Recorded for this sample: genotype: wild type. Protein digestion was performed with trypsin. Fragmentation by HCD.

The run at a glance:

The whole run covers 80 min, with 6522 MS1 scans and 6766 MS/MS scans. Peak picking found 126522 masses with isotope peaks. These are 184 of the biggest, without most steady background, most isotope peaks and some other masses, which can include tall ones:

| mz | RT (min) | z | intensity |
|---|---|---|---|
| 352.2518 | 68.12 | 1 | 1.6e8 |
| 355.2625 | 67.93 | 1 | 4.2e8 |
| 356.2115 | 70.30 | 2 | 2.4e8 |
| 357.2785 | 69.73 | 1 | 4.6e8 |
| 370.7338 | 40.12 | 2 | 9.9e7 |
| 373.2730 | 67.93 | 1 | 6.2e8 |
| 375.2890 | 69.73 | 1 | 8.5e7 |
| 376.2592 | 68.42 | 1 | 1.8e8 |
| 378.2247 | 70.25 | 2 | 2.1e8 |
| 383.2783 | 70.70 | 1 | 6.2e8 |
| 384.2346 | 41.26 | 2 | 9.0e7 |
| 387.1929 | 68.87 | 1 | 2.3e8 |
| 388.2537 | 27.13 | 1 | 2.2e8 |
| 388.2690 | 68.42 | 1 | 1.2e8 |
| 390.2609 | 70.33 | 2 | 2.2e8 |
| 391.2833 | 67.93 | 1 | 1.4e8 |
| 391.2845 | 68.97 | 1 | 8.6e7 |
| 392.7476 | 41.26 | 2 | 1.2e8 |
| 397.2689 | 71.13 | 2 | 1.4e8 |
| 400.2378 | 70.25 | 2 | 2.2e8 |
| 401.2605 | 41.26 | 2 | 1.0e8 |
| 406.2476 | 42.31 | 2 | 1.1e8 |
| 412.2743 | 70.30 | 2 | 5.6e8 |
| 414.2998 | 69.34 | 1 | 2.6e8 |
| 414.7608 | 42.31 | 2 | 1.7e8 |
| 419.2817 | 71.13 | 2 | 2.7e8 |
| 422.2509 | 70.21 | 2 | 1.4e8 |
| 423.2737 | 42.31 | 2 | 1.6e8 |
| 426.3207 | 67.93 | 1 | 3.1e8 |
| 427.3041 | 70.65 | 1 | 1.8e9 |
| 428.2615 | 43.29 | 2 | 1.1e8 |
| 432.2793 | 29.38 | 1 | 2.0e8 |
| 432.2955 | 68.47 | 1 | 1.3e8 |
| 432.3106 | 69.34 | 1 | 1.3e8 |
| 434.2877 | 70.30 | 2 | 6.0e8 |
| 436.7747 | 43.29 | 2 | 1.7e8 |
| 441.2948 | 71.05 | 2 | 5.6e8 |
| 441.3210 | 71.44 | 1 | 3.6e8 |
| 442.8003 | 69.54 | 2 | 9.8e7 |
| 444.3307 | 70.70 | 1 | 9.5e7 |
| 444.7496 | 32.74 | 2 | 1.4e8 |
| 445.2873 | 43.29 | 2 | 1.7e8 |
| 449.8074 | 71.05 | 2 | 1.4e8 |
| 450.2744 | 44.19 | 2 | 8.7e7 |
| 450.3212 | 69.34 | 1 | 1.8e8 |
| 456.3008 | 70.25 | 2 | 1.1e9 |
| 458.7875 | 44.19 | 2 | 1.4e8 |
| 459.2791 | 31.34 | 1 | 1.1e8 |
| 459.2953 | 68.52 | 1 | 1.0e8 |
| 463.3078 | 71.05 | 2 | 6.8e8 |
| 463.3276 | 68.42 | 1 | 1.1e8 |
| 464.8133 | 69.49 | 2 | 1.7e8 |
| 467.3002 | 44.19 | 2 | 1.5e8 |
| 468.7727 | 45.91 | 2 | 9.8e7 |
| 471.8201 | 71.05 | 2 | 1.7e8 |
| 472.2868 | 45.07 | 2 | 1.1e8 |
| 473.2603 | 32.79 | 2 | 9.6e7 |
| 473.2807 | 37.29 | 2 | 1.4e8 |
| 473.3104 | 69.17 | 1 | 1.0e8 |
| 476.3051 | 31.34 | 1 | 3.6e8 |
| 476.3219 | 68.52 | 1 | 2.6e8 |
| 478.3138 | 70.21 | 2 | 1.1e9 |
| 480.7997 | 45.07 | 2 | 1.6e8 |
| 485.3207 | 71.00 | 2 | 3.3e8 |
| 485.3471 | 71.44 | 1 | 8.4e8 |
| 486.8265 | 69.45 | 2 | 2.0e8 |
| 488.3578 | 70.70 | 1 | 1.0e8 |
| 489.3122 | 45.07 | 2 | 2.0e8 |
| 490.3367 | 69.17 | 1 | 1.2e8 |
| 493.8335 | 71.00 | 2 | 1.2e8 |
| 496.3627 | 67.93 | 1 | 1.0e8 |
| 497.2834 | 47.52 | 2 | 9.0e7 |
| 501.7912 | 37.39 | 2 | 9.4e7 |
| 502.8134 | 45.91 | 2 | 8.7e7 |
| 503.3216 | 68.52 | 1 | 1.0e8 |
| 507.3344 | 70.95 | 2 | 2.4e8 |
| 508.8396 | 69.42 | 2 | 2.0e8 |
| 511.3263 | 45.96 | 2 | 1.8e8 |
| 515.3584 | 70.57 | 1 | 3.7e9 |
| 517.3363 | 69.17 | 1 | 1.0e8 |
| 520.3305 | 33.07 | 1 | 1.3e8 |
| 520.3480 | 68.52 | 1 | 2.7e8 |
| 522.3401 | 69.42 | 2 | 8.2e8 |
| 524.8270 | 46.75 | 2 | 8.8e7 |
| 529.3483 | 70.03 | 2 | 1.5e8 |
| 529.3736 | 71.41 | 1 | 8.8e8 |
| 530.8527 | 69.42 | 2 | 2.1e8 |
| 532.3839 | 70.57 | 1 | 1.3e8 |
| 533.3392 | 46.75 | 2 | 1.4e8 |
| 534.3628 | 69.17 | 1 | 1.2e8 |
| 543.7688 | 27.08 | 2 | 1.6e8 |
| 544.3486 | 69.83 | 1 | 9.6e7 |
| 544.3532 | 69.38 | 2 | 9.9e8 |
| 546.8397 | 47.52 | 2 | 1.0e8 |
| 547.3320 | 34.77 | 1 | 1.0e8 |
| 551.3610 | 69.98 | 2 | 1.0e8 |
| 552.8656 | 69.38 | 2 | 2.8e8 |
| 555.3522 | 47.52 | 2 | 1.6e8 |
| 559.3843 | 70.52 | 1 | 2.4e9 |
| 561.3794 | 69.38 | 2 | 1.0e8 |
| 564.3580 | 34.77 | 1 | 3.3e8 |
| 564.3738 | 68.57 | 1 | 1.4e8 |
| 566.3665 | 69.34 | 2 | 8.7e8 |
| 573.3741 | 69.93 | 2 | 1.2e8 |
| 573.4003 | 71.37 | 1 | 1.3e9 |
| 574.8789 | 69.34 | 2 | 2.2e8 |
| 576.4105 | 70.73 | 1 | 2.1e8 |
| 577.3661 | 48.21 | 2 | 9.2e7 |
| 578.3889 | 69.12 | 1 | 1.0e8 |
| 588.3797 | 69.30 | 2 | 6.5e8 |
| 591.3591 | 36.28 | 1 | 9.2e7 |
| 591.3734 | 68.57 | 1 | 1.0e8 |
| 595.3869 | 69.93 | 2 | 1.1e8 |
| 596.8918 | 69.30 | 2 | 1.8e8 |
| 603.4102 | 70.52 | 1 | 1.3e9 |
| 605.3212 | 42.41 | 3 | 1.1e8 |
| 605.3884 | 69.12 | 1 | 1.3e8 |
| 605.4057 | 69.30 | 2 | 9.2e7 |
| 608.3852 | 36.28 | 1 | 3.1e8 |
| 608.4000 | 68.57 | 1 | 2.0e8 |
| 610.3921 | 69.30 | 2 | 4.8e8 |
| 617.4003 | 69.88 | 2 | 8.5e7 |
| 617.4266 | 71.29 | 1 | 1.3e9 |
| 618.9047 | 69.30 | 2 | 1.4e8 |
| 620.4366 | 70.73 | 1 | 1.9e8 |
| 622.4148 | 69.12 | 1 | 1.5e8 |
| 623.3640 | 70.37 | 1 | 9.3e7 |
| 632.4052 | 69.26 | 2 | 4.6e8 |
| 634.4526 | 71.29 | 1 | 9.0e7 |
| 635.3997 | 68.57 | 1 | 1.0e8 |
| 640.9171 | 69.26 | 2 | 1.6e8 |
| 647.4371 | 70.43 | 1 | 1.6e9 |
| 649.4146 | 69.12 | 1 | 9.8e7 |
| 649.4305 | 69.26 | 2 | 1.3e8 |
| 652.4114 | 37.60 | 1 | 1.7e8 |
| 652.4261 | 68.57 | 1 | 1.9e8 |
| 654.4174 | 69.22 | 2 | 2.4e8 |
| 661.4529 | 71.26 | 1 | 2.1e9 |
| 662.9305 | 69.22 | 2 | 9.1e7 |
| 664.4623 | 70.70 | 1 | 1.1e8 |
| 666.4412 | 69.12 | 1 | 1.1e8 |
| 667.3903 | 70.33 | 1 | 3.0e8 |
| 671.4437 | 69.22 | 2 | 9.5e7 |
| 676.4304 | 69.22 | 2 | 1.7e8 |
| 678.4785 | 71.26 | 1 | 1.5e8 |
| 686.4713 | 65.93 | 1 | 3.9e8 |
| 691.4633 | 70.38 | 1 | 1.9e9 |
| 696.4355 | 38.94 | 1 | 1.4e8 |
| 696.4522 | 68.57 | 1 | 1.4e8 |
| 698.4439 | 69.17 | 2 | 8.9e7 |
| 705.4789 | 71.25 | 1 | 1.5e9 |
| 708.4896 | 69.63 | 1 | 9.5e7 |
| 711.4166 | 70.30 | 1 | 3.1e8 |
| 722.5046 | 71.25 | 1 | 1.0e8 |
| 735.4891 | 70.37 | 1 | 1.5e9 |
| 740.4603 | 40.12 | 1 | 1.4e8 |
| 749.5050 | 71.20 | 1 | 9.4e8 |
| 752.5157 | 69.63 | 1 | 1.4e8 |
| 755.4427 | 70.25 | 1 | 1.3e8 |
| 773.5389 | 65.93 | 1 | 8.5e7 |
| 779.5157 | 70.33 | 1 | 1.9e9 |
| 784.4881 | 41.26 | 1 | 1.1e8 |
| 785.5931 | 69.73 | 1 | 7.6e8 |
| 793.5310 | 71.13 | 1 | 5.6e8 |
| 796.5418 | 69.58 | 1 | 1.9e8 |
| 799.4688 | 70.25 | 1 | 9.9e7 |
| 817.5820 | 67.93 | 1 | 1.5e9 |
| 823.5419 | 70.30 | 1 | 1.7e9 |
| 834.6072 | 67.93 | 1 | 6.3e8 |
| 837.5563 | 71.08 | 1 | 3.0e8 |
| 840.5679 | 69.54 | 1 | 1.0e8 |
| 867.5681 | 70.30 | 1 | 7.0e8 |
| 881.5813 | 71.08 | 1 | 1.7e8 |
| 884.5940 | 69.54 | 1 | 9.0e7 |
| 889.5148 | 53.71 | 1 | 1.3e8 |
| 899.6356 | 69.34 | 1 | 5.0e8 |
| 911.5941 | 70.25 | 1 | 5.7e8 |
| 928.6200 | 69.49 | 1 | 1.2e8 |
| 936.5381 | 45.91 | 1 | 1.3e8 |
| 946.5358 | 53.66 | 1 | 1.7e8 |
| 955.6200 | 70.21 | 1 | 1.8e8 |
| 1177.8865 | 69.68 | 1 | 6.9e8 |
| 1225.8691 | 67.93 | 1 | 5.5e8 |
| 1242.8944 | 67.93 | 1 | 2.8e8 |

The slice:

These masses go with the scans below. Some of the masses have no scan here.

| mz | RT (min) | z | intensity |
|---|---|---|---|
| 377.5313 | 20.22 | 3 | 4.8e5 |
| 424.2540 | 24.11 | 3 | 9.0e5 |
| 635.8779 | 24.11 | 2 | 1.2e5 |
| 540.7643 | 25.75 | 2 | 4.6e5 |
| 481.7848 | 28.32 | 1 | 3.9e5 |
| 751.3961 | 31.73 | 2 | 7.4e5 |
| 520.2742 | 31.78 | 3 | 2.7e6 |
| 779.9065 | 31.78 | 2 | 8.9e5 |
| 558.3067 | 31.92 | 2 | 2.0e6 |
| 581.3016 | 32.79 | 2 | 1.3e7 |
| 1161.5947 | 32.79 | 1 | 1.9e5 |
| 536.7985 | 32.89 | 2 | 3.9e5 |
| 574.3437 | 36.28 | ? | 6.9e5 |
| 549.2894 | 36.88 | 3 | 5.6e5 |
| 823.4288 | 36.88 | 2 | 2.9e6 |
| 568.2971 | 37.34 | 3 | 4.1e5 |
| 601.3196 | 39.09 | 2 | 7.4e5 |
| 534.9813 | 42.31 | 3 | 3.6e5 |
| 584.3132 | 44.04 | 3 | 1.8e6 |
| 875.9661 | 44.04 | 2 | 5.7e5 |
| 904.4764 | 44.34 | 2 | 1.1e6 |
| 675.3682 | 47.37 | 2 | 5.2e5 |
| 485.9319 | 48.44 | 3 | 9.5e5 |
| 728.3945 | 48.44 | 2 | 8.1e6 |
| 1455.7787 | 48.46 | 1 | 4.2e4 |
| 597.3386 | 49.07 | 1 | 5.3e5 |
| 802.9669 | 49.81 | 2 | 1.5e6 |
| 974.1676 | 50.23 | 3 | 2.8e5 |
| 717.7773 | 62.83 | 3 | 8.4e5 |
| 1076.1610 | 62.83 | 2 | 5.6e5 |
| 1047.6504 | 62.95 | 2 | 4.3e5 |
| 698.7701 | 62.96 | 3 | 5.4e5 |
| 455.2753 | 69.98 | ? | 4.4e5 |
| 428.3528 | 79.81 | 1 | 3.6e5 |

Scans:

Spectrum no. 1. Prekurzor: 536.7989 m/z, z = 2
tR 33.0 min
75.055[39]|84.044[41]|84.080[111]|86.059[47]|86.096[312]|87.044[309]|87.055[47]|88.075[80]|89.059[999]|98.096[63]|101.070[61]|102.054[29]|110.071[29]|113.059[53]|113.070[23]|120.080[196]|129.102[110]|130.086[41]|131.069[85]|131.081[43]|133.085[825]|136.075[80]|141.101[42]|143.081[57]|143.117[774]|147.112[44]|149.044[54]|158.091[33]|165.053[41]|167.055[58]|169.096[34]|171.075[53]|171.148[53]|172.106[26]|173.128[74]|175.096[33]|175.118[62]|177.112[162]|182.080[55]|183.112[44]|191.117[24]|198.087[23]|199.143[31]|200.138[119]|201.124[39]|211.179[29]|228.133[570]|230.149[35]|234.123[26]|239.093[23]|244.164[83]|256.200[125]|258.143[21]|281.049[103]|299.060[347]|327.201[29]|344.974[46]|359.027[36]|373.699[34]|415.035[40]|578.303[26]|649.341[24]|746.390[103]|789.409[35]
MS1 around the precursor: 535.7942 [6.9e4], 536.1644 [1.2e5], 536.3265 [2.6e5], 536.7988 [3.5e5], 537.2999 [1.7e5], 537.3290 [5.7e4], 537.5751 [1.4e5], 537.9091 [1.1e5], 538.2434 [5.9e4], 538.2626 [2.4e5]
Plausible peptides:
* (+57.02)-IGVPAFQQR	low, 40%
* INVPAFQQR	very low, 10%
The fragments do not clearly separate these candidates.
Assignments for the first candidate:
84.044	imm(Q-NH3)
86.096	imm(L/I)
101.070	imm(Q)
120.080	imm(F)
143.117	a1
158.091	y1-NH3
175.118	y1
200.138	a2
228.133	b2
327.201	b3
373.699	y6++
578.303	y4
649.341	y5
746.390	y6

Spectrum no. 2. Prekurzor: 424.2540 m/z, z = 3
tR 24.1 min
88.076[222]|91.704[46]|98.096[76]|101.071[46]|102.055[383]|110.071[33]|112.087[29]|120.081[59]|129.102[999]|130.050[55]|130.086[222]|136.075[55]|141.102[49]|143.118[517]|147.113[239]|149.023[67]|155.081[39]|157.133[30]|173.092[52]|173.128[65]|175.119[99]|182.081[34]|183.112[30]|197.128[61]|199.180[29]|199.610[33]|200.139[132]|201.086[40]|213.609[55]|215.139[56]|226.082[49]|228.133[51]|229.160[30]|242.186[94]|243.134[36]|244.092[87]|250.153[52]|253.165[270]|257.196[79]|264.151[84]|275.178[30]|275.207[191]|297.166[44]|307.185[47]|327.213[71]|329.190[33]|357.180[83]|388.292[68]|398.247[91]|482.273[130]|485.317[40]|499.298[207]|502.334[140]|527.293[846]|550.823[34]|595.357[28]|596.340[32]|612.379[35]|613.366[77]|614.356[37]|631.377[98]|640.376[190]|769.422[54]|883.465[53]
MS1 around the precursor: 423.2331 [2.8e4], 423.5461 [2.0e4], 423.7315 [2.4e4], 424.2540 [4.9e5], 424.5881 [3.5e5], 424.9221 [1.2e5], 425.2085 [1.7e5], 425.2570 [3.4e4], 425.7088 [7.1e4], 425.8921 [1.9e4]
Plausible peptides:
* (+57.02)-LRAEIENIKK	high, 85%
Assignments:
102.055	imm(E)
112.087	imm(R-NH3)
129.102	y1-H2O
130.086	y1-NH3
143.118	a1
147.113	y1
173.092	internal AE-CO
200.139	internal NI-CO
201.086	internal AE
215.139	internal EI-CO
226.082	internal EN-H2O
228.133	internal NI
242.186	internal IK
243.134	internal EI
244.092	internal EN
257.196	y2-H2O
264.151	b4++
275.207	y2
307.185	y5-H2O++
327.213	b2
388.292	y3
398.247	b3
499.298	a4
502.334	y4
527.293	b4
550.823	y9++
612.379	a5
613.366	y5-H2O
614.356	y5-NH3
631.377	y5
640.376	b5
769.422	b6
883.465	b7

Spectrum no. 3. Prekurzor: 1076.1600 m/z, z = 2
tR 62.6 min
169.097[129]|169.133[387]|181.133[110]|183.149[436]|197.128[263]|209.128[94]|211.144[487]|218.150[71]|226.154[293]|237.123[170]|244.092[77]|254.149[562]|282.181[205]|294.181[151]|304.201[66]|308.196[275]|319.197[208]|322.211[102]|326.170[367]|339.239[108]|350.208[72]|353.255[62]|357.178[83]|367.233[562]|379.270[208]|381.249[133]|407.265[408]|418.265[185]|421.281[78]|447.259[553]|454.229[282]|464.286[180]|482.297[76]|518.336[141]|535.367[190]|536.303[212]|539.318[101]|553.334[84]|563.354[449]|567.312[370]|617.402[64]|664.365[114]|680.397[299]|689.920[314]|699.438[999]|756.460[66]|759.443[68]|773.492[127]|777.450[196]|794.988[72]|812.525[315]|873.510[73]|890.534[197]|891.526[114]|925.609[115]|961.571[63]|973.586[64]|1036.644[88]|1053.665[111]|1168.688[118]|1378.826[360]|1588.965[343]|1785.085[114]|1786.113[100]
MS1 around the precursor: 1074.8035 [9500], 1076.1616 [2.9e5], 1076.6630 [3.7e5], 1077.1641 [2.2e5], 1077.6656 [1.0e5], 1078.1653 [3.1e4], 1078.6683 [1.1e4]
Plausible peptides:
* (+57.02)-VPLPVPLPLDQIIPAIVTAK	moderate, 65%
Assignments:
169.097	internal PA
169.133	internal PV-CO
183.149	internal PL-CO
197.128	internal PV
211.144	internal PL
218.150	y2
226.154	a2
244.092	internal DQ
254.149	b2
282.181	internal IPA
294.181	internal PVP
308.196	internal PLP
319.197	y3
326.170	internal PLD
339.239	a3
357.178	internal LDQ
367.233	b3
381.249	internal PAIV
407.265	internal PLPV
418.265	y4
421.281	internal PLPL
454.229	internal PLDQ
464.286	b4
482.297	internal PAIVT
518.336	y10-H2O++
536.303	internal PLPLD
553.334	internal PAIVTA
563.354	b5
567.312	internal PLDQI
617.402	internal PLPVPL
664.365	internal PLPLDQ
680.397	internal PLDQII
689.920	y13++
699.438	y7
773.492	b7
794.988	y15++
812.525	y8
925.609	y9
1036.644	y10-NH3
1053.665	y10
1168.688	y11
1378.826	y13
1588.965	y15
1785.085	y17

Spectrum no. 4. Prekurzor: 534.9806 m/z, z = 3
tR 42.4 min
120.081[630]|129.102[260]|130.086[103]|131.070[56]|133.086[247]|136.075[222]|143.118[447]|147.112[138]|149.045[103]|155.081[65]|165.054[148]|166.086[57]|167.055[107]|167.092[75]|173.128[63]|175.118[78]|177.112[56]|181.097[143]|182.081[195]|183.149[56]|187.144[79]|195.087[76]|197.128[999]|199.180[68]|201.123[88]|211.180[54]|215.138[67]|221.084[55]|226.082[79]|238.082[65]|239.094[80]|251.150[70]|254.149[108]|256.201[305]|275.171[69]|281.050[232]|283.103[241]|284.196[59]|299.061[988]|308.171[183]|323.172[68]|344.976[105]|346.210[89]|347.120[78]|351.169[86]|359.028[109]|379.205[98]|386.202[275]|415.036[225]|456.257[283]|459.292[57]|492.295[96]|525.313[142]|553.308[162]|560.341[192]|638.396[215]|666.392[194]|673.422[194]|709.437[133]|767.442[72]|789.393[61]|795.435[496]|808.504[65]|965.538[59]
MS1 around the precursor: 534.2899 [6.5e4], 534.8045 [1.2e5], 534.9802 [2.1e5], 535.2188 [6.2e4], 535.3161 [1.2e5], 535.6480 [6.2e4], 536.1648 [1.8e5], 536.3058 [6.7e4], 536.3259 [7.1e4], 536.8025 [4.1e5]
Plausible peptides:
* (+57.02)-RIEPLEVALGHLAK	moderate, 65%
Assignments:
129.102	y1-H2O
130.086	y1-NH3
147.112	y1
201.123	y2-NH3
456.257	b3
525.313	y5
553.308	b4
638.396	y6
666.392	b5
709.437	y7
767.442	a6
795.435	b6
808.504	y8
965.538	b8

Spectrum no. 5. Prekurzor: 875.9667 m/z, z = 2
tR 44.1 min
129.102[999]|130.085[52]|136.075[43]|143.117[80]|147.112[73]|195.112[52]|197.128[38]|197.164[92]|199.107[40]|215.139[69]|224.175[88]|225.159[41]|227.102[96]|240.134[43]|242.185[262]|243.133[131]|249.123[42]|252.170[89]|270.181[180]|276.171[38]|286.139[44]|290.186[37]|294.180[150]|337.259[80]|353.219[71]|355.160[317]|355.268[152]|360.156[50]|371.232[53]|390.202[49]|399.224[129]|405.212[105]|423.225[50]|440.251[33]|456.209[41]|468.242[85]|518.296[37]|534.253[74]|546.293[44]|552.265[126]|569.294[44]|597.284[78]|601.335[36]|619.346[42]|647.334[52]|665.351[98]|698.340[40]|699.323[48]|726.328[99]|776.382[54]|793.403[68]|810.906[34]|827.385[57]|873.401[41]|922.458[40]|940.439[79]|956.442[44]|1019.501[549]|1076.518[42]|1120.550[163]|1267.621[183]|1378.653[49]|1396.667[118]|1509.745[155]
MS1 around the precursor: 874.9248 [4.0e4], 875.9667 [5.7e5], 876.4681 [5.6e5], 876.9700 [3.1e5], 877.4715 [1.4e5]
Plausible peptides:
* IKIEFTPEQIEEFK	very high, 99%
Assignments:
129.102	y1-H2O
130.085	y1-NH3
147.112	y1
199.107	internal TP
215.139	internal IE-CO
224.175	b2-H2O
225.159	b2-NH3
227.102	internal PE
242.185	b2
243.133	internal IE
249.123	internal FT
276.171	y2-H2O
294.180	y2
337.259	b3-H2O
355.160	internal PEQ
355.268	b3
390.202	internal IEF
405.212	y3-H2O
423.225	y3
456.209	internal TPEQ
468.242	internal PEQI
518.296	internal KIEF
534.253	y4-H2O
552.265	y4
597.284	internal PEQIE
647.334	y5-H2O
665.351	y5
726.328	internal PEQIEE
776.382	y6-NH3
793.403	y6
810.906	y13-NH3++
922.458	y7
1019.501	y8
1120.550	y9
1267.621	y10
1378.653	y11-H2O
1396.667	y11
1509.745	y12

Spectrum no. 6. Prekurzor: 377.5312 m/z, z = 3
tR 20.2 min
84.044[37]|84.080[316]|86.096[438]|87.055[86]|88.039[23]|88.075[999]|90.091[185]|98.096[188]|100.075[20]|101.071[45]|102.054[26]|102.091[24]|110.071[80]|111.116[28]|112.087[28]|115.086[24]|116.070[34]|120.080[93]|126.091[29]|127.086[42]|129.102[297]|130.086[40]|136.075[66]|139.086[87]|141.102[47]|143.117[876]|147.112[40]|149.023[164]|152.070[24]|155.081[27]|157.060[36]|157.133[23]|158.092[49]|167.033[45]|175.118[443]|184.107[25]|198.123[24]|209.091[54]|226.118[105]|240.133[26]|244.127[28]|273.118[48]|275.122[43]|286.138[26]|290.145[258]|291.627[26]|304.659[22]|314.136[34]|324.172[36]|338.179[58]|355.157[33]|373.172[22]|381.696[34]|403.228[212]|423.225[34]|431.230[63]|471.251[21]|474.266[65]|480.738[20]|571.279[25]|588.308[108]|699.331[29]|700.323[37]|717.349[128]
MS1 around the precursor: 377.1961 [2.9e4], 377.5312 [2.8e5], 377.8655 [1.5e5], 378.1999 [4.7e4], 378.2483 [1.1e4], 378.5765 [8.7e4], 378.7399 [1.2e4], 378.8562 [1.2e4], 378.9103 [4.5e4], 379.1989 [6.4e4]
Plausible peptides:
* (+57.02)-LDKENAIDR	low, 60%
* (+57.02)-LDKENALDR	very low, 30%
I/L variants: identical fragment masses.
Assignments for the first candidate:
84.044	imm(E-H2O)
84.080	imm(K-NH3)
86.096	imm(L/I)
87.055	imm(N)
88.039	imm(D)
102.054	imm(E)
112.087	imm(R-NH3)
143.117	a1
158.092	y1-NH3
175.118	y1
244.127	internal DK
273.118	y2-NH3
286.138	b2
290.145	y2
355.157	internal DKE-H2O
373.172	internal DKE
403.228	y3
423.225	y7++
474.266	y4
480.738	y8++
571.279	y5-NH3
588.308	y5
700.323	y6-NH3
717.349	y6

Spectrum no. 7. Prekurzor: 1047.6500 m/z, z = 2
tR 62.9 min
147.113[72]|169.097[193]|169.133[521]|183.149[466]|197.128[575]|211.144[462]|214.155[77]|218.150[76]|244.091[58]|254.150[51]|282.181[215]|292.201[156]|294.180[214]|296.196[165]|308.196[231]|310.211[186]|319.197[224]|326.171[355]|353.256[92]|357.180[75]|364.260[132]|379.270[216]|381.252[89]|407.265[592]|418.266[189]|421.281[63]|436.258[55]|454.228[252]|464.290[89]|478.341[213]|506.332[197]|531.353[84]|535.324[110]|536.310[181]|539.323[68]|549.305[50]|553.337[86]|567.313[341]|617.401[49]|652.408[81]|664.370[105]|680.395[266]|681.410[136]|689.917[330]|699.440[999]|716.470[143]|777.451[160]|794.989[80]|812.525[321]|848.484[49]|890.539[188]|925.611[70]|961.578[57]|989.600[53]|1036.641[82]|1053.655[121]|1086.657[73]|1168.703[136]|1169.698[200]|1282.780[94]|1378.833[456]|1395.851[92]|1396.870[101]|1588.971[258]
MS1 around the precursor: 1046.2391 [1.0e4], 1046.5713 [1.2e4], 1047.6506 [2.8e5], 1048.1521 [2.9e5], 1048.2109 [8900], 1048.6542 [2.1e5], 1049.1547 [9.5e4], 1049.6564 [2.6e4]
Plausible peptides:
* VPLPVPLPLDQIIPAIVTAK	very high, 99%
Assignments:
147.113	y1
169.097	internal PA
169.133	a2
183.149	internal PL-CO
197.128	b2
211.144	internal PL
218.150	y2
244.091	internal DQ
282.181	internal IPA
292.201	b3-H2O
294.180	internal PVP
308.196	internal PLP
310.211	b3
319.197	y3
326.171	internal PLD
357.180	internal LDQ
379.270	a4
381.252	internal PAIV
407.265	b4
418.266	y4
421.281	internal PLPL
454.228	internal PLDQ
478.341	a5
506.332	b5
531.353	y5
536.310	internal PLPLD
553.337	internal PAIVTA
567.313	internal PLDQI
617.401	internal PLPVPL
664.370	internal PLPLDQ
680.395	internal PLDQII
681.410	y13-NH3++
689.917	y13++
699.440	y7
716.470	b7
794.989	y15++
812.525	y8
925.611	y9
989.600	y19-NH3++
1036.641	y10-NH3
1053.655	y10
1168.703	y11
1169.698	b11
1282.780	b12
1378.833	y13
1395.851	b13
1588.971	y15

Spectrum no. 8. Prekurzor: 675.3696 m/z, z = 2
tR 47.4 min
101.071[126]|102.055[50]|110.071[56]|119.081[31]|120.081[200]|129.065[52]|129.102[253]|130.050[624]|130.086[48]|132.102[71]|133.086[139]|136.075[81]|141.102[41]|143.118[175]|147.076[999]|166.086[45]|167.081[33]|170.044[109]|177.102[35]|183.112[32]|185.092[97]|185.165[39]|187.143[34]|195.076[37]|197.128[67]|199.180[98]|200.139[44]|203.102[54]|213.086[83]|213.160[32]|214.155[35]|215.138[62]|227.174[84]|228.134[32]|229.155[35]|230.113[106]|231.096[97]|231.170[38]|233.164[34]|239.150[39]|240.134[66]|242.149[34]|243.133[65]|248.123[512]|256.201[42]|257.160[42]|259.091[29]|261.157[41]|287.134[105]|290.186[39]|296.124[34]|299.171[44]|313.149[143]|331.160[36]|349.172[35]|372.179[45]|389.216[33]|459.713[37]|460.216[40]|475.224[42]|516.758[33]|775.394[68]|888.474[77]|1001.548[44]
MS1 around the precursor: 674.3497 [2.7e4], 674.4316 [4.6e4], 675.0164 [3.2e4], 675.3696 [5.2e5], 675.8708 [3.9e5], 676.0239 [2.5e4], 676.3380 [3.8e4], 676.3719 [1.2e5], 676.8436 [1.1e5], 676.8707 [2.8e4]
Plausible peptides:
* KQFLEELLTTQ	very high, 99%
Assignments:
101.071	imm(Q)
102.055	imm(E)
120.081	imm(F)
129.065	y1-H2O
130.050	y1-NH3
147.076	y1
185.092	internal TT-H2O
187.143	internal LT-CO
197.128	internal LT-H2O
199.180	internal LL-CO
203.102	internal TT
215.138	internal LT
227.174	internal LL
230.113	y2-H2O
231.096	y2-NH3
233.164	internal FL-CO
239.150	b2-H2O
240.134	b2-NH3
243.133	internal LE
248.123	y2
257.160	b2
259.091	internal EE
261.157	internal FL
331.160	y3-H2O
349.172	y3
389.216	internal QFL
775.394	b6
888.474	b7

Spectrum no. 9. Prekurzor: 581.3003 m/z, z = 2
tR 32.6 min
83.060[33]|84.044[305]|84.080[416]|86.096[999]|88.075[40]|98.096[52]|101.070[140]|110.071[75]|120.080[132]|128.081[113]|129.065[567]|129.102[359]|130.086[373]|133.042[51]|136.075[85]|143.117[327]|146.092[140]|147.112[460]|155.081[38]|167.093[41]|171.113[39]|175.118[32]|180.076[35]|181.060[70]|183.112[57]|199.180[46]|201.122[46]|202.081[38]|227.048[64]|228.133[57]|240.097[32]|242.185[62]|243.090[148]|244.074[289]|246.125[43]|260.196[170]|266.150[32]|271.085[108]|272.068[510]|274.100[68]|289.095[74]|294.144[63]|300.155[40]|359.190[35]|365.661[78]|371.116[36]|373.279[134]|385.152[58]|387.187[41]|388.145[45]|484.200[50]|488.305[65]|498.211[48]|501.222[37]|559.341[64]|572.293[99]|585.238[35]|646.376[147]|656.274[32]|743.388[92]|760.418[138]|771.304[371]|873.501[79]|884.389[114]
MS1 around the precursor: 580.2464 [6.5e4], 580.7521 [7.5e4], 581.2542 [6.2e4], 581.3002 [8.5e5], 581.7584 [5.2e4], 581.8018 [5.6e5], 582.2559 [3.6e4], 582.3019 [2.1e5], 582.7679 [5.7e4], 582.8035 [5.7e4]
Plausible peptides:
* QC(+57.02)LNSADLLK	very high, 99%
Assignments:
84.044	imm(Q-NH3)
84.080	imm(K-NH3)
86.096	imm(L/I)
101.070	a1
129.102	y1-H2O
130.086	y1-NH3
133.042	imm(C(cam))
147.112	y1
202.081	internal NS
228.133	internal LN
242.185	y2-H2O
260.196	y2
271.085	b2-H2O
272.068	b2-NH3
274.100	internal SAD
289.095	b2
300.155	internal ADL
373.279	y3
385.152	b3-NH3
387.187	internal SADL
388.145	internal NSAD
488.305	y4
498.211	b4-H2O
559.341	y5
572.293	p-H2O++
585.238	b5-H2O
646.376	y6
656.274	b6-H2O
743.388	y7-NH3
760.418	y7
771.304	b7-H2O
873.501	y8
884.389	b8-H2O

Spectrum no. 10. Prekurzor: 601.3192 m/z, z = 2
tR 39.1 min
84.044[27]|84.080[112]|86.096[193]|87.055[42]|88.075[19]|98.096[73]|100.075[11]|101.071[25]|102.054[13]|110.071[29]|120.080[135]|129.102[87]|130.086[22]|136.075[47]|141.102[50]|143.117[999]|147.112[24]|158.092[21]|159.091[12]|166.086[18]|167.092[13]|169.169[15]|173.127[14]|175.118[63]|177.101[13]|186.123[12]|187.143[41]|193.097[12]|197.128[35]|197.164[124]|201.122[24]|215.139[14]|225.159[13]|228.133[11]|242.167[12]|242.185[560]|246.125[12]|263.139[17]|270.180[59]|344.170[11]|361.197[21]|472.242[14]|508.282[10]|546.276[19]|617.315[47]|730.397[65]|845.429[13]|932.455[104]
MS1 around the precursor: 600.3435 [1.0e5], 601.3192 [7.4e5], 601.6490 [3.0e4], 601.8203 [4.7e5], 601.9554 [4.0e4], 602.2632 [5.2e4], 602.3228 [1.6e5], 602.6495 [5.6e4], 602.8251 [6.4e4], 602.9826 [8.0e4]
Plausible peptides:
* (+57.02)-LVSDIANAWR	moderate, 75%
Assignments:
86.096	imm(L/I)
87.055	imm(N)
143.117	a1
158.092	y1-NH3
159.091	imm(W)
175.118	y1
242.185	a2
270.180	b2
344.170	y2-NH3
361.197	y2
472.242	b4
546.276	y4
617.315	y5
730.397	y6
845.429	y7
932.455	y8

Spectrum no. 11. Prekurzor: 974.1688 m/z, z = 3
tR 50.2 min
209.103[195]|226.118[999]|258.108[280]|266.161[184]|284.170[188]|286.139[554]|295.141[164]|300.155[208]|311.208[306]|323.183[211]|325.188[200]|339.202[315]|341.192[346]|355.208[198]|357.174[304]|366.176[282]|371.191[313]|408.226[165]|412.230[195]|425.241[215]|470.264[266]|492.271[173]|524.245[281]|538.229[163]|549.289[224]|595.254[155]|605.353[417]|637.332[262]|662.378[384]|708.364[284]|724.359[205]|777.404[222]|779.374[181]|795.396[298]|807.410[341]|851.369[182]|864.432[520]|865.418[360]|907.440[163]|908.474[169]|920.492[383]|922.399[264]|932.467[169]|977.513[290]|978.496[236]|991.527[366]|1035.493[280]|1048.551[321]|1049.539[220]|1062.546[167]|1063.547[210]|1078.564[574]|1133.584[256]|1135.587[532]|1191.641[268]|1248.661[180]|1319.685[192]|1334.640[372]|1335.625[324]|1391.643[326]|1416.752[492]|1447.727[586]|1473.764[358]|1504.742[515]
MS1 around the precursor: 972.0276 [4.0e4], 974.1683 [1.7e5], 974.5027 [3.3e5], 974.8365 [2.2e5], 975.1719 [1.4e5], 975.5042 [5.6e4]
Plausible peptides:
* VADALANAAGHLDDLPGALSALSDLHAH(+57.02)K	very low, 30%
* VADALANAAGHLDDLPGALSALSDLH(+57.02)AHK	very low, 25%
* VADALANAAGH(+57.02)LDDLPGALSALSDLHAHK	very low, 10%
Too few site-determining ions to place the modification firmly.
Assignments for the first candidate:
226.118	internal PGA
258.108	internal ADA
286.139	b3
300.155	internal DAL
323.183	y5-NH3++
339.202	internal LPGA
341.192	y2
357.174	b4
366.176	internal HLD
371.191	internal ADAL
412.230	y3
470.264	b5
549.289	y4
637.332	b7-H2O
662.378	y5
708.364	b8-H2O
724.359	b15++
777.404	y6
864.432	y7
977.513	y8
1048.551	y9
1062.546	y20++
1063.547	b23-H2O++
1133.584	y22++
1135.587	y10
1248.661	y11
1319.685	y12
1334.640	b14
1447.727	b15
1473.764	y14

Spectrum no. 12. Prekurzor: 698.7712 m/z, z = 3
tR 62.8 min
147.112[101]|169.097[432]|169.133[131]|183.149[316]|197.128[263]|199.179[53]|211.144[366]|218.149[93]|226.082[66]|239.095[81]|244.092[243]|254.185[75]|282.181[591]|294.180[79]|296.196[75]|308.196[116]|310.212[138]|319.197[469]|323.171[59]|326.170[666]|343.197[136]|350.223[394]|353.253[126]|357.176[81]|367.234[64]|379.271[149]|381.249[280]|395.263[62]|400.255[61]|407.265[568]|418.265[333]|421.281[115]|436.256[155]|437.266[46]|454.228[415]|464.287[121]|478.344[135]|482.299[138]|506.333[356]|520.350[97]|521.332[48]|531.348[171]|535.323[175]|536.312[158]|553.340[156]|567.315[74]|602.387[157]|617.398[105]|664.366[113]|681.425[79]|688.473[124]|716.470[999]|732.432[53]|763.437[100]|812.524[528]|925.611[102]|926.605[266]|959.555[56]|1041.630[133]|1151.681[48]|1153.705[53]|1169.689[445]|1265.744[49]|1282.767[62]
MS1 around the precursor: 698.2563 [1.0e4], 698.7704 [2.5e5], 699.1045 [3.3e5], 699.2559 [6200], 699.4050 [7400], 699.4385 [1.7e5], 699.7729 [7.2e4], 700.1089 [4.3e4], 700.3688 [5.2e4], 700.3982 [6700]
The same neutral mass as scan 7, at another charge and at about the same time. Recurring here: that scan's b12, y1, y2, y3, y4, y5, y8 and y9.
Plausible peptides:
* VPLPVPLPLDQIIPAIVTAK	very high, 99%
Assignments:
147.112	y1
169.097	internal PA
169.133	a2
183.149	internal PL-CO
197.128	b2
211.144	internal PL
218.149	y2
244.092	internal DQ
282.181	internal IPA
294.180	internal PVP
308.196	internal PLP
310.212	b3
319.197	y3
326.170	internal PLD
350.223	y7++
357.176	internal LDQ
379.271	a4
381.249	internal PAIV
395.263	internal IIPA
400.255	y4-H2O
407.265	b4
418.265	y4
421.281	internal PLPL
454.228	internal PLDQ
482.299	internal PAIVT
506.333	b5
531.348	y5
567.315	internal PLDQI
602.387	y6
617.398	internal PLPVPL
664.366	internal PLPLDQ
681.425	y7-H2O
688.473	a7
716.470	b7
812.524	y8
925.611	y9
926.605	b9
1041.630	b10
1151.681	b11-H2O
1169.689	b11
1265.744	b12-NH3
1282.767	b12

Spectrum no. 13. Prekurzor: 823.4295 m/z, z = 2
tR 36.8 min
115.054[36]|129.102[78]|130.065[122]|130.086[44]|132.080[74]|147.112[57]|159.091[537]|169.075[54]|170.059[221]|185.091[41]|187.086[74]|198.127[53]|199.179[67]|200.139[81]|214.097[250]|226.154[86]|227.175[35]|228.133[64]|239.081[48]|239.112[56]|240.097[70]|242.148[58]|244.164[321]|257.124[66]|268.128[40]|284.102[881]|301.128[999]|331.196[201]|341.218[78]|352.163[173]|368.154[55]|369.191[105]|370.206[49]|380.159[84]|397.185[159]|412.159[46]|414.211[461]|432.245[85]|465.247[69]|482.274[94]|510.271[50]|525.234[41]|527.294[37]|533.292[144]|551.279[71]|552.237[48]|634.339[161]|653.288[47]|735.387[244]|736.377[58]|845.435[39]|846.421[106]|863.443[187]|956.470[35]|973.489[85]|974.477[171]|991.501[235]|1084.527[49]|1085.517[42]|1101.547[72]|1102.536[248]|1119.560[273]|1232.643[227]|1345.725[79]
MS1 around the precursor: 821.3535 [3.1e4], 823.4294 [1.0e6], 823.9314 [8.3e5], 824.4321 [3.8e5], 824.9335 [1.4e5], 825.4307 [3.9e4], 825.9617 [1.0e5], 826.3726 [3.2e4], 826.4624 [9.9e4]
Plausible peptides:
* WNLLQQQTTTTSPK	very high, 99%
Assignments:
129.102	y1-H2O
130.086	y1-NH3
147.112	y1
159.091	imm(W)
185.091	internal SP
199.179	internal LL-CO
200.139	internal NL-CO
226.154	y2-H2O
227.175	internal LL
228.133	internal NL
242.148	internal LQ
244.164	y2
257.124	internal QQ
284.102	b2-NH3
301.128	b2
331.196	y3
341.218	internal NLL
370.206	internal LQQ
397.185	b3-NH3
414.211	b3
432.245	y4
510.271	b4-NH3
527.294	b4
533.292	y5
551.279	y10-H2O++
634.339	y6
735.387	y7
845.435	y8-H2O
846.421	y8-NH3
863.443	y8
973.489	y9-H2O
974.477	y9-NH3
991.501	y9
1101.547	y10-H2O
1102.536	y10-NH3
1119.560	y10
1232.643	y11
1345.725	y12

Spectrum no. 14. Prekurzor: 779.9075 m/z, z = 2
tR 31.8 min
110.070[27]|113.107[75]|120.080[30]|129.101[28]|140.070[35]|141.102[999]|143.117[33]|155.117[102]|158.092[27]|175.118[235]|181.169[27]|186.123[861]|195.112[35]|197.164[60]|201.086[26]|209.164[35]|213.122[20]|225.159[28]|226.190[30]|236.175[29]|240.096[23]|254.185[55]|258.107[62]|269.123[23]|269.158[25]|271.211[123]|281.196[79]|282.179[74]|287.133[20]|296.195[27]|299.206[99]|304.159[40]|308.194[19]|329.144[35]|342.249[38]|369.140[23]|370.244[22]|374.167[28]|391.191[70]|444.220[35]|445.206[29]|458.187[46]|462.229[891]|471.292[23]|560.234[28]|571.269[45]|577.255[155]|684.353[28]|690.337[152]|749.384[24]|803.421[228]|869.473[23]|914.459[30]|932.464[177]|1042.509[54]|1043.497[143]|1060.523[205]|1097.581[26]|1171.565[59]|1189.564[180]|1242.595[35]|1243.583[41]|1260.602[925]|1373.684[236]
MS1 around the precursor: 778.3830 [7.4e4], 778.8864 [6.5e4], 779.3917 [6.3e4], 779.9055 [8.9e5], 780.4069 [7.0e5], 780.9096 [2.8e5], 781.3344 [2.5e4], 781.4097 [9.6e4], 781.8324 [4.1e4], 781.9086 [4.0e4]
Plausible peptides:
* (+57.02)-KIAEQELLDASER	high, 90%
Assignments:
158.092	y1-NH3
175.118	y1
186.123	b1
201.086	internal AE
240.096	internal EQ-H2O
258.107	internal EQ
271.211	a2
281.196	b2-H2O
282.179	b2-NH3
287.133	y2-NH3
299.206	b2
304.159	y2
329.144	internal AEQ
342.249	a3
370.244	b3
374.167	y3-NH3
391.191	y3
444.220	y4-H2O
445.206	y4-NH3
458.187	internal AEQE
462.229	y4
560.234	y5-NH3
577.255	y5
690.337	y6
803.421	y7
869.473	b7
914.459	y8-H2O
932.464	y8
1042.509	y9-H2O
1043.497	y9-NH3
1060.523	y9
1097.581	b9
1189.564	y10
1242.595	y11-H2O
1243.583	y11-NH3
1260.602	y11
1373.684	y12

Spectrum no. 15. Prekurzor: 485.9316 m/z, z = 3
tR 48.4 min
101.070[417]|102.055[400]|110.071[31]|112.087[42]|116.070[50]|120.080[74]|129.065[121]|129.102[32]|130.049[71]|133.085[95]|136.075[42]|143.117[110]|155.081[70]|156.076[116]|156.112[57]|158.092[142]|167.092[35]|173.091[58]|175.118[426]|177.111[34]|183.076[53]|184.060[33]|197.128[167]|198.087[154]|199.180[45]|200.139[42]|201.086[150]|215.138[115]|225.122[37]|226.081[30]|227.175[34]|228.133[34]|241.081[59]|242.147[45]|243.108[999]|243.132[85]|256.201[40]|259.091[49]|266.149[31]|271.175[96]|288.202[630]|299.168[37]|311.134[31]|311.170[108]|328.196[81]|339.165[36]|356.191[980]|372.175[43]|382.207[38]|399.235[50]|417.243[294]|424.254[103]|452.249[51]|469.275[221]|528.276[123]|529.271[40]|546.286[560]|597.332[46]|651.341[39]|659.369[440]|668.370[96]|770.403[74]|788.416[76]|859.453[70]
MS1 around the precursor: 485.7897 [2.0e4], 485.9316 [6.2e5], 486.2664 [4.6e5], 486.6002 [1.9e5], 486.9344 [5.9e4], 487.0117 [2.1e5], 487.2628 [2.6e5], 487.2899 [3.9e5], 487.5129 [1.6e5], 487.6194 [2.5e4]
Plausible peptides:
* (+57.02)-ANLLQAEIEELR	high, 90%
Assignments:
101.070	a1
102.055	imm(E)
112.087	imm(R-NH3)
129.065	b1
158.092	y1-NH3
173.091	internal AE-CO
175.118	y1
183.076	internal AE-H2O
199.180	internal LL-CO
200.139	internal NL-CO
201.086	internal AE
215.138	internal EI-CO
225.122	internal EI-H2O
226.081	b2-NH3
227.175	internal LL
228.133	internal NL
241.081	internal EE-H2O
242.147	internal LQ
243.108	b2
243.132	internal EI
259.091	internal EE
271.175	y2-NH3
288.202	y2
328.196	a3
339.165	b3-NH3
356.191	b3
372.175	internal EIE
399.235	y3-H2O
417.243	y3
452.249	b4-NH3
469.275	b4
528.276	y4-H2O
546.286	y4
597.332	b5
651.341	b6-NH3
659.369	y5
668.370	b6
770.403	y6-H2O
788.416	y6
859.453	y7

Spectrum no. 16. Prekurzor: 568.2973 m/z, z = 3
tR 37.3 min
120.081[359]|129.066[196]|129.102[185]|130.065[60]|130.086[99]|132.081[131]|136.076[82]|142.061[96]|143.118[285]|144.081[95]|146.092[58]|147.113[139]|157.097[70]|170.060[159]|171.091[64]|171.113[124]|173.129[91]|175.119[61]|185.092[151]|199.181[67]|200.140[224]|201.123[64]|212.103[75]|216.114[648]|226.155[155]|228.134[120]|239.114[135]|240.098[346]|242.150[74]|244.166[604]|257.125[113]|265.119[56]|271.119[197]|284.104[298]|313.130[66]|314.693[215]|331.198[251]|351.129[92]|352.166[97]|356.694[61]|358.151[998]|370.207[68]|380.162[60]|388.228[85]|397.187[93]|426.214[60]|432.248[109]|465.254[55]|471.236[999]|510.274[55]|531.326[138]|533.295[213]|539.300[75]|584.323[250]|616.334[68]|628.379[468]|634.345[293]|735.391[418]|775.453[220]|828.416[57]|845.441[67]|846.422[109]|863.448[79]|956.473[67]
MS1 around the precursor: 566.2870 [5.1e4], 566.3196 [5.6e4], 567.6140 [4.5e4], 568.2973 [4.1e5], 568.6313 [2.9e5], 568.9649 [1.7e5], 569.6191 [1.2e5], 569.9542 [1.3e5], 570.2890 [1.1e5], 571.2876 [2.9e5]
Against scan 13, the neutral mass is about 57.03 Da heavier. Shared peaks include that scan's y1, y2, y3, y4, y5, y6, y7 and y8. Shifted by that mass: scan 13's b2 to 358.151, b3 to 471.236, b4 to 584.323.
Plausible peptides:
* (+57.02)-WNLLQQQTTTTSPK	moderate, 75%
Assignments:
129.102	y1-H2O
130.086	y1-NH3
147.113	y1
157.097	y3-H2O++
185.092	internal SP
200.140	internal NL-CO
216.114	a1
226.155	y2-H2O
228.134	internal NL
242.150	internal LQ
244.166	y2
257.125	internal QQ
331.198	y3
358.151	b2
370.207	internal LQQ
432.248	y4
471.236	b3
533.295	y5
584.323	b4
616.334	y6-H2O
634.345	y6
735.391	y7
845.441	y8-H2O
846.422	y8-NH3
863.448	y8

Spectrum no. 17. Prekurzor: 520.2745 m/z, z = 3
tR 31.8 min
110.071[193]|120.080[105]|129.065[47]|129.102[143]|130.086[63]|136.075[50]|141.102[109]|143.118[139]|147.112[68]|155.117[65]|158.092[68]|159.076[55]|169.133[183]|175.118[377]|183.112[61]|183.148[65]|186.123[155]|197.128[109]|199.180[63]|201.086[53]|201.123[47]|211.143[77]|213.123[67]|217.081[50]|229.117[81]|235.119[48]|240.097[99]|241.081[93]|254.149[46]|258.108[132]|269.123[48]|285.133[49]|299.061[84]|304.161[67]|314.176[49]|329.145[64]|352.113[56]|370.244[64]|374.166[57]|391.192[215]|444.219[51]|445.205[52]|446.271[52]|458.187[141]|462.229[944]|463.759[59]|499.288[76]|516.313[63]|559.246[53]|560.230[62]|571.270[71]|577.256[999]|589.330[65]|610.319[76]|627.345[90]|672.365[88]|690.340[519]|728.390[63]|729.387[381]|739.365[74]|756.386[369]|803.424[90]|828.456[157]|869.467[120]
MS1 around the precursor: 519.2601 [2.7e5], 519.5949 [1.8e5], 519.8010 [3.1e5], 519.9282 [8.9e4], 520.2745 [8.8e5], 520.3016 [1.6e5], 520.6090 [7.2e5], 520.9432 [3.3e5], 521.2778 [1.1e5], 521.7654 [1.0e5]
The same neutral mass as scan 14, at another charge and at about the same time. Shared peaks include that scan's b7, y1, y2, y3, y4, y5, y6 and y7.
Plausible peptides:
* (+57.02)-KIAEQELLDASER	high, 85%
Assignments:
141.102	b2-H2O++
158.092	y1-NH3
159.076	internal AS
175.118	y1
186.123	b1
201.086	internal AE
201.123	internal LD-CO
217.081	internal SE
229.117	internal LD
240.097	internal EQ-H2O
258.108	internal EQ
304.161	y2
314.176	b5++
329.145	internal AEQ
370.244	b3
374.166	y3-NH3
391.192	y3
444.219	y4-H2O
445.205	y4-NH3
458.187	internal AEQE
462.229	y4
499.288	b4
559.246	y5-H2O
560.230	y5-NH3
577.256	y5
610.319	b5-NH3
627.345	b5
690.340	y6
728.390	a6
739.365	b6-NH3
756.386	b6
803.424	y7
869.467	b7

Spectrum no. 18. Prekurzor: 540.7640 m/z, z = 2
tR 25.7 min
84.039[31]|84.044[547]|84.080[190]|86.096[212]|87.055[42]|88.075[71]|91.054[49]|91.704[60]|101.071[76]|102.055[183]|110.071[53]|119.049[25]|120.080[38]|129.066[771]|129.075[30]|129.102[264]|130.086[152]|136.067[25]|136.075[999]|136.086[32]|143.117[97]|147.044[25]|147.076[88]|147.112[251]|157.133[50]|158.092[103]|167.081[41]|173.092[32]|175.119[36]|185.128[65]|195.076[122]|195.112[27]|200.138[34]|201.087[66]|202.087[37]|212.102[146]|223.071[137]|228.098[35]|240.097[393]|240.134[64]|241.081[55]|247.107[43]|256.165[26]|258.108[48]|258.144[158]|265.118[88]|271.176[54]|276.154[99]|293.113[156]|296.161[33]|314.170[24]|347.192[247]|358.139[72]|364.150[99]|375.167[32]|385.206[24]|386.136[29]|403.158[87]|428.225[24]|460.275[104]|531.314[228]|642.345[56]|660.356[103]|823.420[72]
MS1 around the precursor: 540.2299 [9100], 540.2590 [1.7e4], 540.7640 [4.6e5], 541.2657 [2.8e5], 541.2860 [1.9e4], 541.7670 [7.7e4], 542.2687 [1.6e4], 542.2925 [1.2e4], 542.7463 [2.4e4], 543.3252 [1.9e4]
Plausible peptides:
* EQYEALAEK	low, 50%
* EQYEAIAEK	low, 50%
I/L variants: identical fragment masses.
Assignments for the first candidate:
84.044	imm(E-H2O)
84.080	imm(K-NH3)
86.096	imm(L/I)
101.071	imm(Q)
102.055	a1
129.102	y1-H2O
130.086	y1-NH3
136.075	imm(Y)
147.112	y1
157.133	internal AL-CO
173.092	internal EA-CO
185.128	internal AL
201.087	internal EA
240.097	b2-H2O
241.081	b2-NH3
256.165	internal ALA
258.108	b2
258.144	y2-H2O
265.118	internal YE-CO
276.154	y2
293.113	internal YE
296.161	internal EAL-H2O
314.170	internal EAL
347.192	y3
364.150	internal YEA
385.206	internal EALA
403.158	b3-H2O
460.275	y4
531.314	y5
642.345	y6-H2O
660.356	y6
823.420	y7

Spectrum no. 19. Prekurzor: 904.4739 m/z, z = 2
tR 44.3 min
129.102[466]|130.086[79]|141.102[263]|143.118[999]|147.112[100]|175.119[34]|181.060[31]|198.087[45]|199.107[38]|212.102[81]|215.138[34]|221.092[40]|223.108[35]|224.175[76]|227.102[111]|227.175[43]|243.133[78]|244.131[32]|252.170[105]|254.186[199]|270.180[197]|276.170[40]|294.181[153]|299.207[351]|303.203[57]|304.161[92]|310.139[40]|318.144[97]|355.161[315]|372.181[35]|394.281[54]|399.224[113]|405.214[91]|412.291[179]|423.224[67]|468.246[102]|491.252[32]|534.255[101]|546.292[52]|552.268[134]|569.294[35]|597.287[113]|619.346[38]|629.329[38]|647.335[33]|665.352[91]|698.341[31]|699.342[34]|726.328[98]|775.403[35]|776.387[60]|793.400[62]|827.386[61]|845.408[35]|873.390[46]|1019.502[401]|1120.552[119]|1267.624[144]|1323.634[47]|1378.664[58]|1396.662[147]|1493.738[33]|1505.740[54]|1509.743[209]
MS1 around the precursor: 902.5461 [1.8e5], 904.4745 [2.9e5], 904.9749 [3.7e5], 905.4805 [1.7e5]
Against scan 5, the neutral mass is about 57.01 Da heavier. Recurring here: scan 5's y4, y5, y6, y8, y9, y10, y11 and y12. Shifted by that mass: scan 5's b2 to 299.207, b3 to 412.291.
Plausible peptides:
* (+57.02)-IKIEFTPEQIEEFK	moderate, 75%
Assignments:
129.102	y1-H2O
130.086	y1-NH3
143.118	a1
147.112	y1
199.107	internal TP
215.138	internal IE-CO
227.102	internal PE
243.133	internal IE
276.170	y2-H2O
294.181	y2
299.207	b2
355.161	internal PEQ
394.281	b3-H2O
405.214	y3-H2O
412.291	b3
423.224	y3
468.246	internal PEQI
491.252	internal IEFT
534.255	y4-H2O
552.268	y4
597.287	internal PEQIE
647.335	y5-H2O
665.352	y5
726.328	internal PEQIEE
775.403	y6-H2O
776.387	y6-NH3
793.400	y6
1019.502	y8
1120.552	y9
1267.624	y10
1378.664	y11-H2O
1396.662	y11
1509.743	y12

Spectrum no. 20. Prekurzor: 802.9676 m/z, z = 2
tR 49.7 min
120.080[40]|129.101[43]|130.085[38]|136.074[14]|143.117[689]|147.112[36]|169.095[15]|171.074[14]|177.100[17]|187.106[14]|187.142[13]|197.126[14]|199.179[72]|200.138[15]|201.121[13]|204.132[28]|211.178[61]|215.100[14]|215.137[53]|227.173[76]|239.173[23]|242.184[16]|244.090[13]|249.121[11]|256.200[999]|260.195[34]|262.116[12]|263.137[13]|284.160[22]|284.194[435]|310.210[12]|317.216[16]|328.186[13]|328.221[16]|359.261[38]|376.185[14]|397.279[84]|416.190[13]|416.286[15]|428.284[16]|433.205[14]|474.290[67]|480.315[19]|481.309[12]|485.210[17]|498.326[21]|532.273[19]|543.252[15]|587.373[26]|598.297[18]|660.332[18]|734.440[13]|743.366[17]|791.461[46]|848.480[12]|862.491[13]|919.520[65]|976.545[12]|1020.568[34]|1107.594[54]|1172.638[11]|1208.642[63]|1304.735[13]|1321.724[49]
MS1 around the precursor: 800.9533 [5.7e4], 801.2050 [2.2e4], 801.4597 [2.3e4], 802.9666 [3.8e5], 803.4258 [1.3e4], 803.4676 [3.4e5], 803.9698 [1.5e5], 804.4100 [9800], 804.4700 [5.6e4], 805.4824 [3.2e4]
Plausible peptides:
* (+57.02)-LLLTSTGAGFIDVIK	moderate, 70%
Assignments:
120.080	imm(F)
129.101	y1-H2O
130.085	y1-NH3
143.117	a1
147.112	y1
187.106	internal DV-CO
187.142	internal LT-CO
197.126	internal LT-H2O
199.179	internal LL-CO
215.100	internal DV
215.137	internal LT
227.173	internal LL
242.184	y2-H2O
256.200	a2
260.195	y2
284.194	b2
310.210	internal LLT-H2O
328.186	internal IDV
328.221	internal LLT
359.261	y3
376.185	internal FID
397.279	b3
433.205	internal GFID
474.290	y4
480.315	b4-H2O
498.326	b4
587.373	y5
734.440	y6
791.461	y7
862.491	y8
919.520	y9
1020.568	y10
1107.594	y11
1208.642	y12
1321.724	y13

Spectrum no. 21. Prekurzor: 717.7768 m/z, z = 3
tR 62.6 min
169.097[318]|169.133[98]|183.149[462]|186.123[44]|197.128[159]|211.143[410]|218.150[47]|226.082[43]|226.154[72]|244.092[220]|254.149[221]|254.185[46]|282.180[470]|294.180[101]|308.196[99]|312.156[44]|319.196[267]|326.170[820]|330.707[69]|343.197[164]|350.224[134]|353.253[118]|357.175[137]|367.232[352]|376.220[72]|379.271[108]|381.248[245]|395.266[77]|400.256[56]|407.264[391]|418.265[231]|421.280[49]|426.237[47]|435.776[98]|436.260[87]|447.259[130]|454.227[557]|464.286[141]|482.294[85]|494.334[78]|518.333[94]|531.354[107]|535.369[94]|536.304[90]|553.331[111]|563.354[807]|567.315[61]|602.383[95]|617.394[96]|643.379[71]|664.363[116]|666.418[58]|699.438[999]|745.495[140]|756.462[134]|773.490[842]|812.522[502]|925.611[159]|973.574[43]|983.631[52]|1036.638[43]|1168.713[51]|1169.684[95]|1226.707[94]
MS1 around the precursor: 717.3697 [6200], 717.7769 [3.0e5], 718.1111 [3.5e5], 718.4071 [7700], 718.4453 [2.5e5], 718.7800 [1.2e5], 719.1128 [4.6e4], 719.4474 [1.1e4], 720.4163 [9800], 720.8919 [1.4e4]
Against scan 12, this peptide measures about 57.02 Da heavier. Shared peaks include scan 12's y2, y3, y4, y5, y6, y7++, y8 and y9. Shifted by that mass: that scan's b2 to 254.149, b3 to 367.232, b4 to 464.286, b5 to 563.354, b7 to 773.490.
Plausible peptides:
* (+57.02)-VPLPVPLPLDQIIPAIVTAK	moderate, 70%
Assignments:
169.097	internal PA
169.133	internal PV-CO
183.149	internal PL-CO
197.128	internal PV
211.143	internal PL
218.150	y2
226.154	a2
244.092	internal DQ
254.149	b2
282.180	internal IPA
294.180	internal PVP
308.196	internal PLP
319.196	y3
326.170	internal PLD
350.224	y7++
357.175	internal LDQ
367.232	b3
381.248	internal PAIV
395.266	internal IIPA
400.256	y4-H2O
407.264	internal PLPV
418.265	y4
421.280	internal PLPL
454.227	internal PLDQ
464.286	b4
482.294	internal PAIVT
518.333	y10-H2O++
531.354	y5
536.304	internal PLPLD
553.331	internal PAIVTA
563.354	b5
567.315	internal PLDQI
602.383	y6
664.363	internal PLPLDQ
699.438	y7
745.495	a7
773.490	b7
812.522	y8
925.611	y9
983.631	b9
1036.638	y10-NH3
1226.707	b11

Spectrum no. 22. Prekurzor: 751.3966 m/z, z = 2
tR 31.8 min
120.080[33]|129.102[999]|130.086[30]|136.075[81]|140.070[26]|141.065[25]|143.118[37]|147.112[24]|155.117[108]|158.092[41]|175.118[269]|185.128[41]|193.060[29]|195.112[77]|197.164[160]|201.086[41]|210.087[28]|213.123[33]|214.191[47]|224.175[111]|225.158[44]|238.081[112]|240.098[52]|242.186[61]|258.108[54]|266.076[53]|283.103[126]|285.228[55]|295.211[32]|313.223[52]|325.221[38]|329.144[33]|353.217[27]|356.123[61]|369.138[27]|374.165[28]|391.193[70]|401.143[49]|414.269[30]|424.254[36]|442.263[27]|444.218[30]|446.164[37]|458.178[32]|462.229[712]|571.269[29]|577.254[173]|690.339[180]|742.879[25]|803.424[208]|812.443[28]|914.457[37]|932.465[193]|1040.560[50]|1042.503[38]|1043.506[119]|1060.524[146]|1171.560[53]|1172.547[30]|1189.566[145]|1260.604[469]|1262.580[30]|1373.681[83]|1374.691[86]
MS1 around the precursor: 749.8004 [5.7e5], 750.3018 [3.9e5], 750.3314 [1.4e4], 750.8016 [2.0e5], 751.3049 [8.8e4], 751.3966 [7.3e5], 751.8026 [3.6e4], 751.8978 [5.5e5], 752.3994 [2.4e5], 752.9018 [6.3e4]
Relative to scan 14, this peptide measures about 57.02 Da lighter. The peaks in common include scan 14's y5, y6, y7, y8, y9, y10, y11 and y12. Shifted by that mass: scan 14's b2 to 242.186, b3 to 313.223, b7 to 812.443, b9 to 1040.560.
Plausible peptides:
* KIAEQELLDASER	very high, 99%
Assignments:
158.092	y1-NH3
175.118	y1
185.128	internal IA
201.086	internal AE
214.191	a2
224.175	b2-H2O
225.158	b2-NH3
240.098	internal EQ-H2O
242.186	b2
258.108	internal EQ
285.228	a3
295.211	b3-H2O
313.223	b3
329.144	internal AEQ
374.165	y3-NH3
391.193	y3
414.269	a4
424.254	b4-H2O
442.263	b4
444.218	y4-H2O
462.229	y4
577.254	y5
690.339	y6
742.879	p-NH3++
803.424	y7
812.443	b7
914.457	y8-H2O
932.465	y8
1040.560	b9
1043.506	y9-NH3
1060.524	y9
1171.560	y10-H2O
1172.547	y10-NH3
1189.566	y10
1260.604	y11
1373.681	y12
1374.691	y12 isotope

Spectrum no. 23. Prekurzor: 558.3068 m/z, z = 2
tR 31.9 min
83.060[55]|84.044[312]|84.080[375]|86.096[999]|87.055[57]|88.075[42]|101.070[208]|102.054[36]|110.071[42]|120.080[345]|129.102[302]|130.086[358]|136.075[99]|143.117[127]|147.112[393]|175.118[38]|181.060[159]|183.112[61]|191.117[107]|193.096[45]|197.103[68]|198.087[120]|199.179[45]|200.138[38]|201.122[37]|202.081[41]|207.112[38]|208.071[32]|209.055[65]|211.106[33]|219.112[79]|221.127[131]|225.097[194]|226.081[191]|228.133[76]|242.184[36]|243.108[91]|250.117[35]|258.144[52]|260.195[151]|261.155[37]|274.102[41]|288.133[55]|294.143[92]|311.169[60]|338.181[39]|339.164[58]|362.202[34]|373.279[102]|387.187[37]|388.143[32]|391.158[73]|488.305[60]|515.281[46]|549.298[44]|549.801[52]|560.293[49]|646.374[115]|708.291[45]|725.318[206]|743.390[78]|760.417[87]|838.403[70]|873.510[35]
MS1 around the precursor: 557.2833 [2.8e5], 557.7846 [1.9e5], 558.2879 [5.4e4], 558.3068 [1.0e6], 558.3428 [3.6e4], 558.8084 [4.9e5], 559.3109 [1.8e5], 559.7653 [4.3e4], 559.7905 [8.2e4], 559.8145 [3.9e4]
Plausible peptides:
* QNLNSADLLK	very high, 99%
Assignments:
84.044	imm(Q-NH3)
84.080	imm(K-NH3)
86.096	imm(L/I)
87.055	imm(N)
101.070	a1
129.102	y1-H2O
130.086	y1-NH3
147.112	y1
200.138	internal NL-CO
202.081	internal NS
225.097	b2-H2O
226.081	b2-NH3
228.133	internal NL
242.184	y2-H2O
243.108	b2
260.195	y2
274.102	internal SAD
338.181	b3-H2O
339.164	b3-NH3
373.279	y3
387.187	internal SADL
388.143	internal NSAD
488.305	y4
549.298	p-H2O++
549.801	p-H2O++ isotope
646.374	y6
725.318	b7-H2O
743.390	y7-NH3
760.417	y7
838.403	b8-H2O

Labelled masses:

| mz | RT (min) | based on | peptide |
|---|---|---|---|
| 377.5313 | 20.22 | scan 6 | (+57.02)-LDKENAIDR (I or L uncertain) |
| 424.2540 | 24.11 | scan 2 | (+57.02)-LRAEIENIKK |
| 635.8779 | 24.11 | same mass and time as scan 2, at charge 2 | (+57.02)-LRAEIENIKK |
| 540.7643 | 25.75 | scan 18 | EQYEALAEK (I or L uncertain) |
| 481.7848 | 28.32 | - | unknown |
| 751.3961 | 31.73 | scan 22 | KIAEQELLDASER |
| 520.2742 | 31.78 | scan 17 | (+57.02)-KIAEQELLDASER |
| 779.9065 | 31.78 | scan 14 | (+57.02)-KIAEQELLDASER |
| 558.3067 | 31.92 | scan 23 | QNLNSADLLK |
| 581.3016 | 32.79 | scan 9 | QC(+57.02)LNSADLLK |
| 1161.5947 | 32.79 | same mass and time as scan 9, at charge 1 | QC(+57.02)LNSADLLK |
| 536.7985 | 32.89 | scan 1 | (+57.02)-IGVPAFQQR (only a guess) |
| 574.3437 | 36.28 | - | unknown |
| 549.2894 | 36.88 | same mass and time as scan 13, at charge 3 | WNLLQQQTTTTSPK |
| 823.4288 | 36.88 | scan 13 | WNLLQQQTTTTSPK |
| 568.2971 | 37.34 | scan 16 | (+57.02)-WNLLQQQTTTTSPK (uncertain) |
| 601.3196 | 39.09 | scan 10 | (+57.02)-LVSDIANAWR (uncertain) |
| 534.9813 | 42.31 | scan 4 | (+57.02)-RIEPLEVALGHLAK (uncertain) |
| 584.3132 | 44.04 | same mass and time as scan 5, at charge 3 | IKIEFTPEQIEEFK |
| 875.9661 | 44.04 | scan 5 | IKIEFTPEQIEEFK |
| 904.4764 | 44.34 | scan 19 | (+57.02)-IKIEFTPEQIEEFK (uncertain) |
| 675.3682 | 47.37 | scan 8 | KQFLEELLTTQ |
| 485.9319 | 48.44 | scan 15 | (+57.02)-ANLLQAEIEELR |
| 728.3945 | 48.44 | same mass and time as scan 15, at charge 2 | (+57.02)-ANLLQAEIEELR |
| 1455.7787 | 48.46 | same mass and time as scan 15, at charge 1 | (+57.02)-ANLLQAEIEELR |
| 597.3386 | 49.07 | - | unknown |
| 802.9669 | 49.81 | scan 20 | (+57.02)-LLLTSTGAGFIDVIK (uncertain) |
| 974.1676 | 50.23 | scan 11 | VADALANAAGHLDDLPGALSALSDLHAH(+57.02)K (only a guess) |
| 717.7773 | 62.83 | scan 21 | (+57.02)-VPLPVPLPLDQIIPAIVTAK (uncertain) |
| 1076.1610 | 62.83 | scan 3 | (+57.02)-VPLPVPLPLDQIIPAIVTAK (uncertain) |
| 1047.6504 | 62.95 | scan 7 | VPLPVPLPLDQIIPAIVTAK |
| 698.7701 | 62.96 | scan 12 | VPLPVPLPLDQIIPAIVTAK |
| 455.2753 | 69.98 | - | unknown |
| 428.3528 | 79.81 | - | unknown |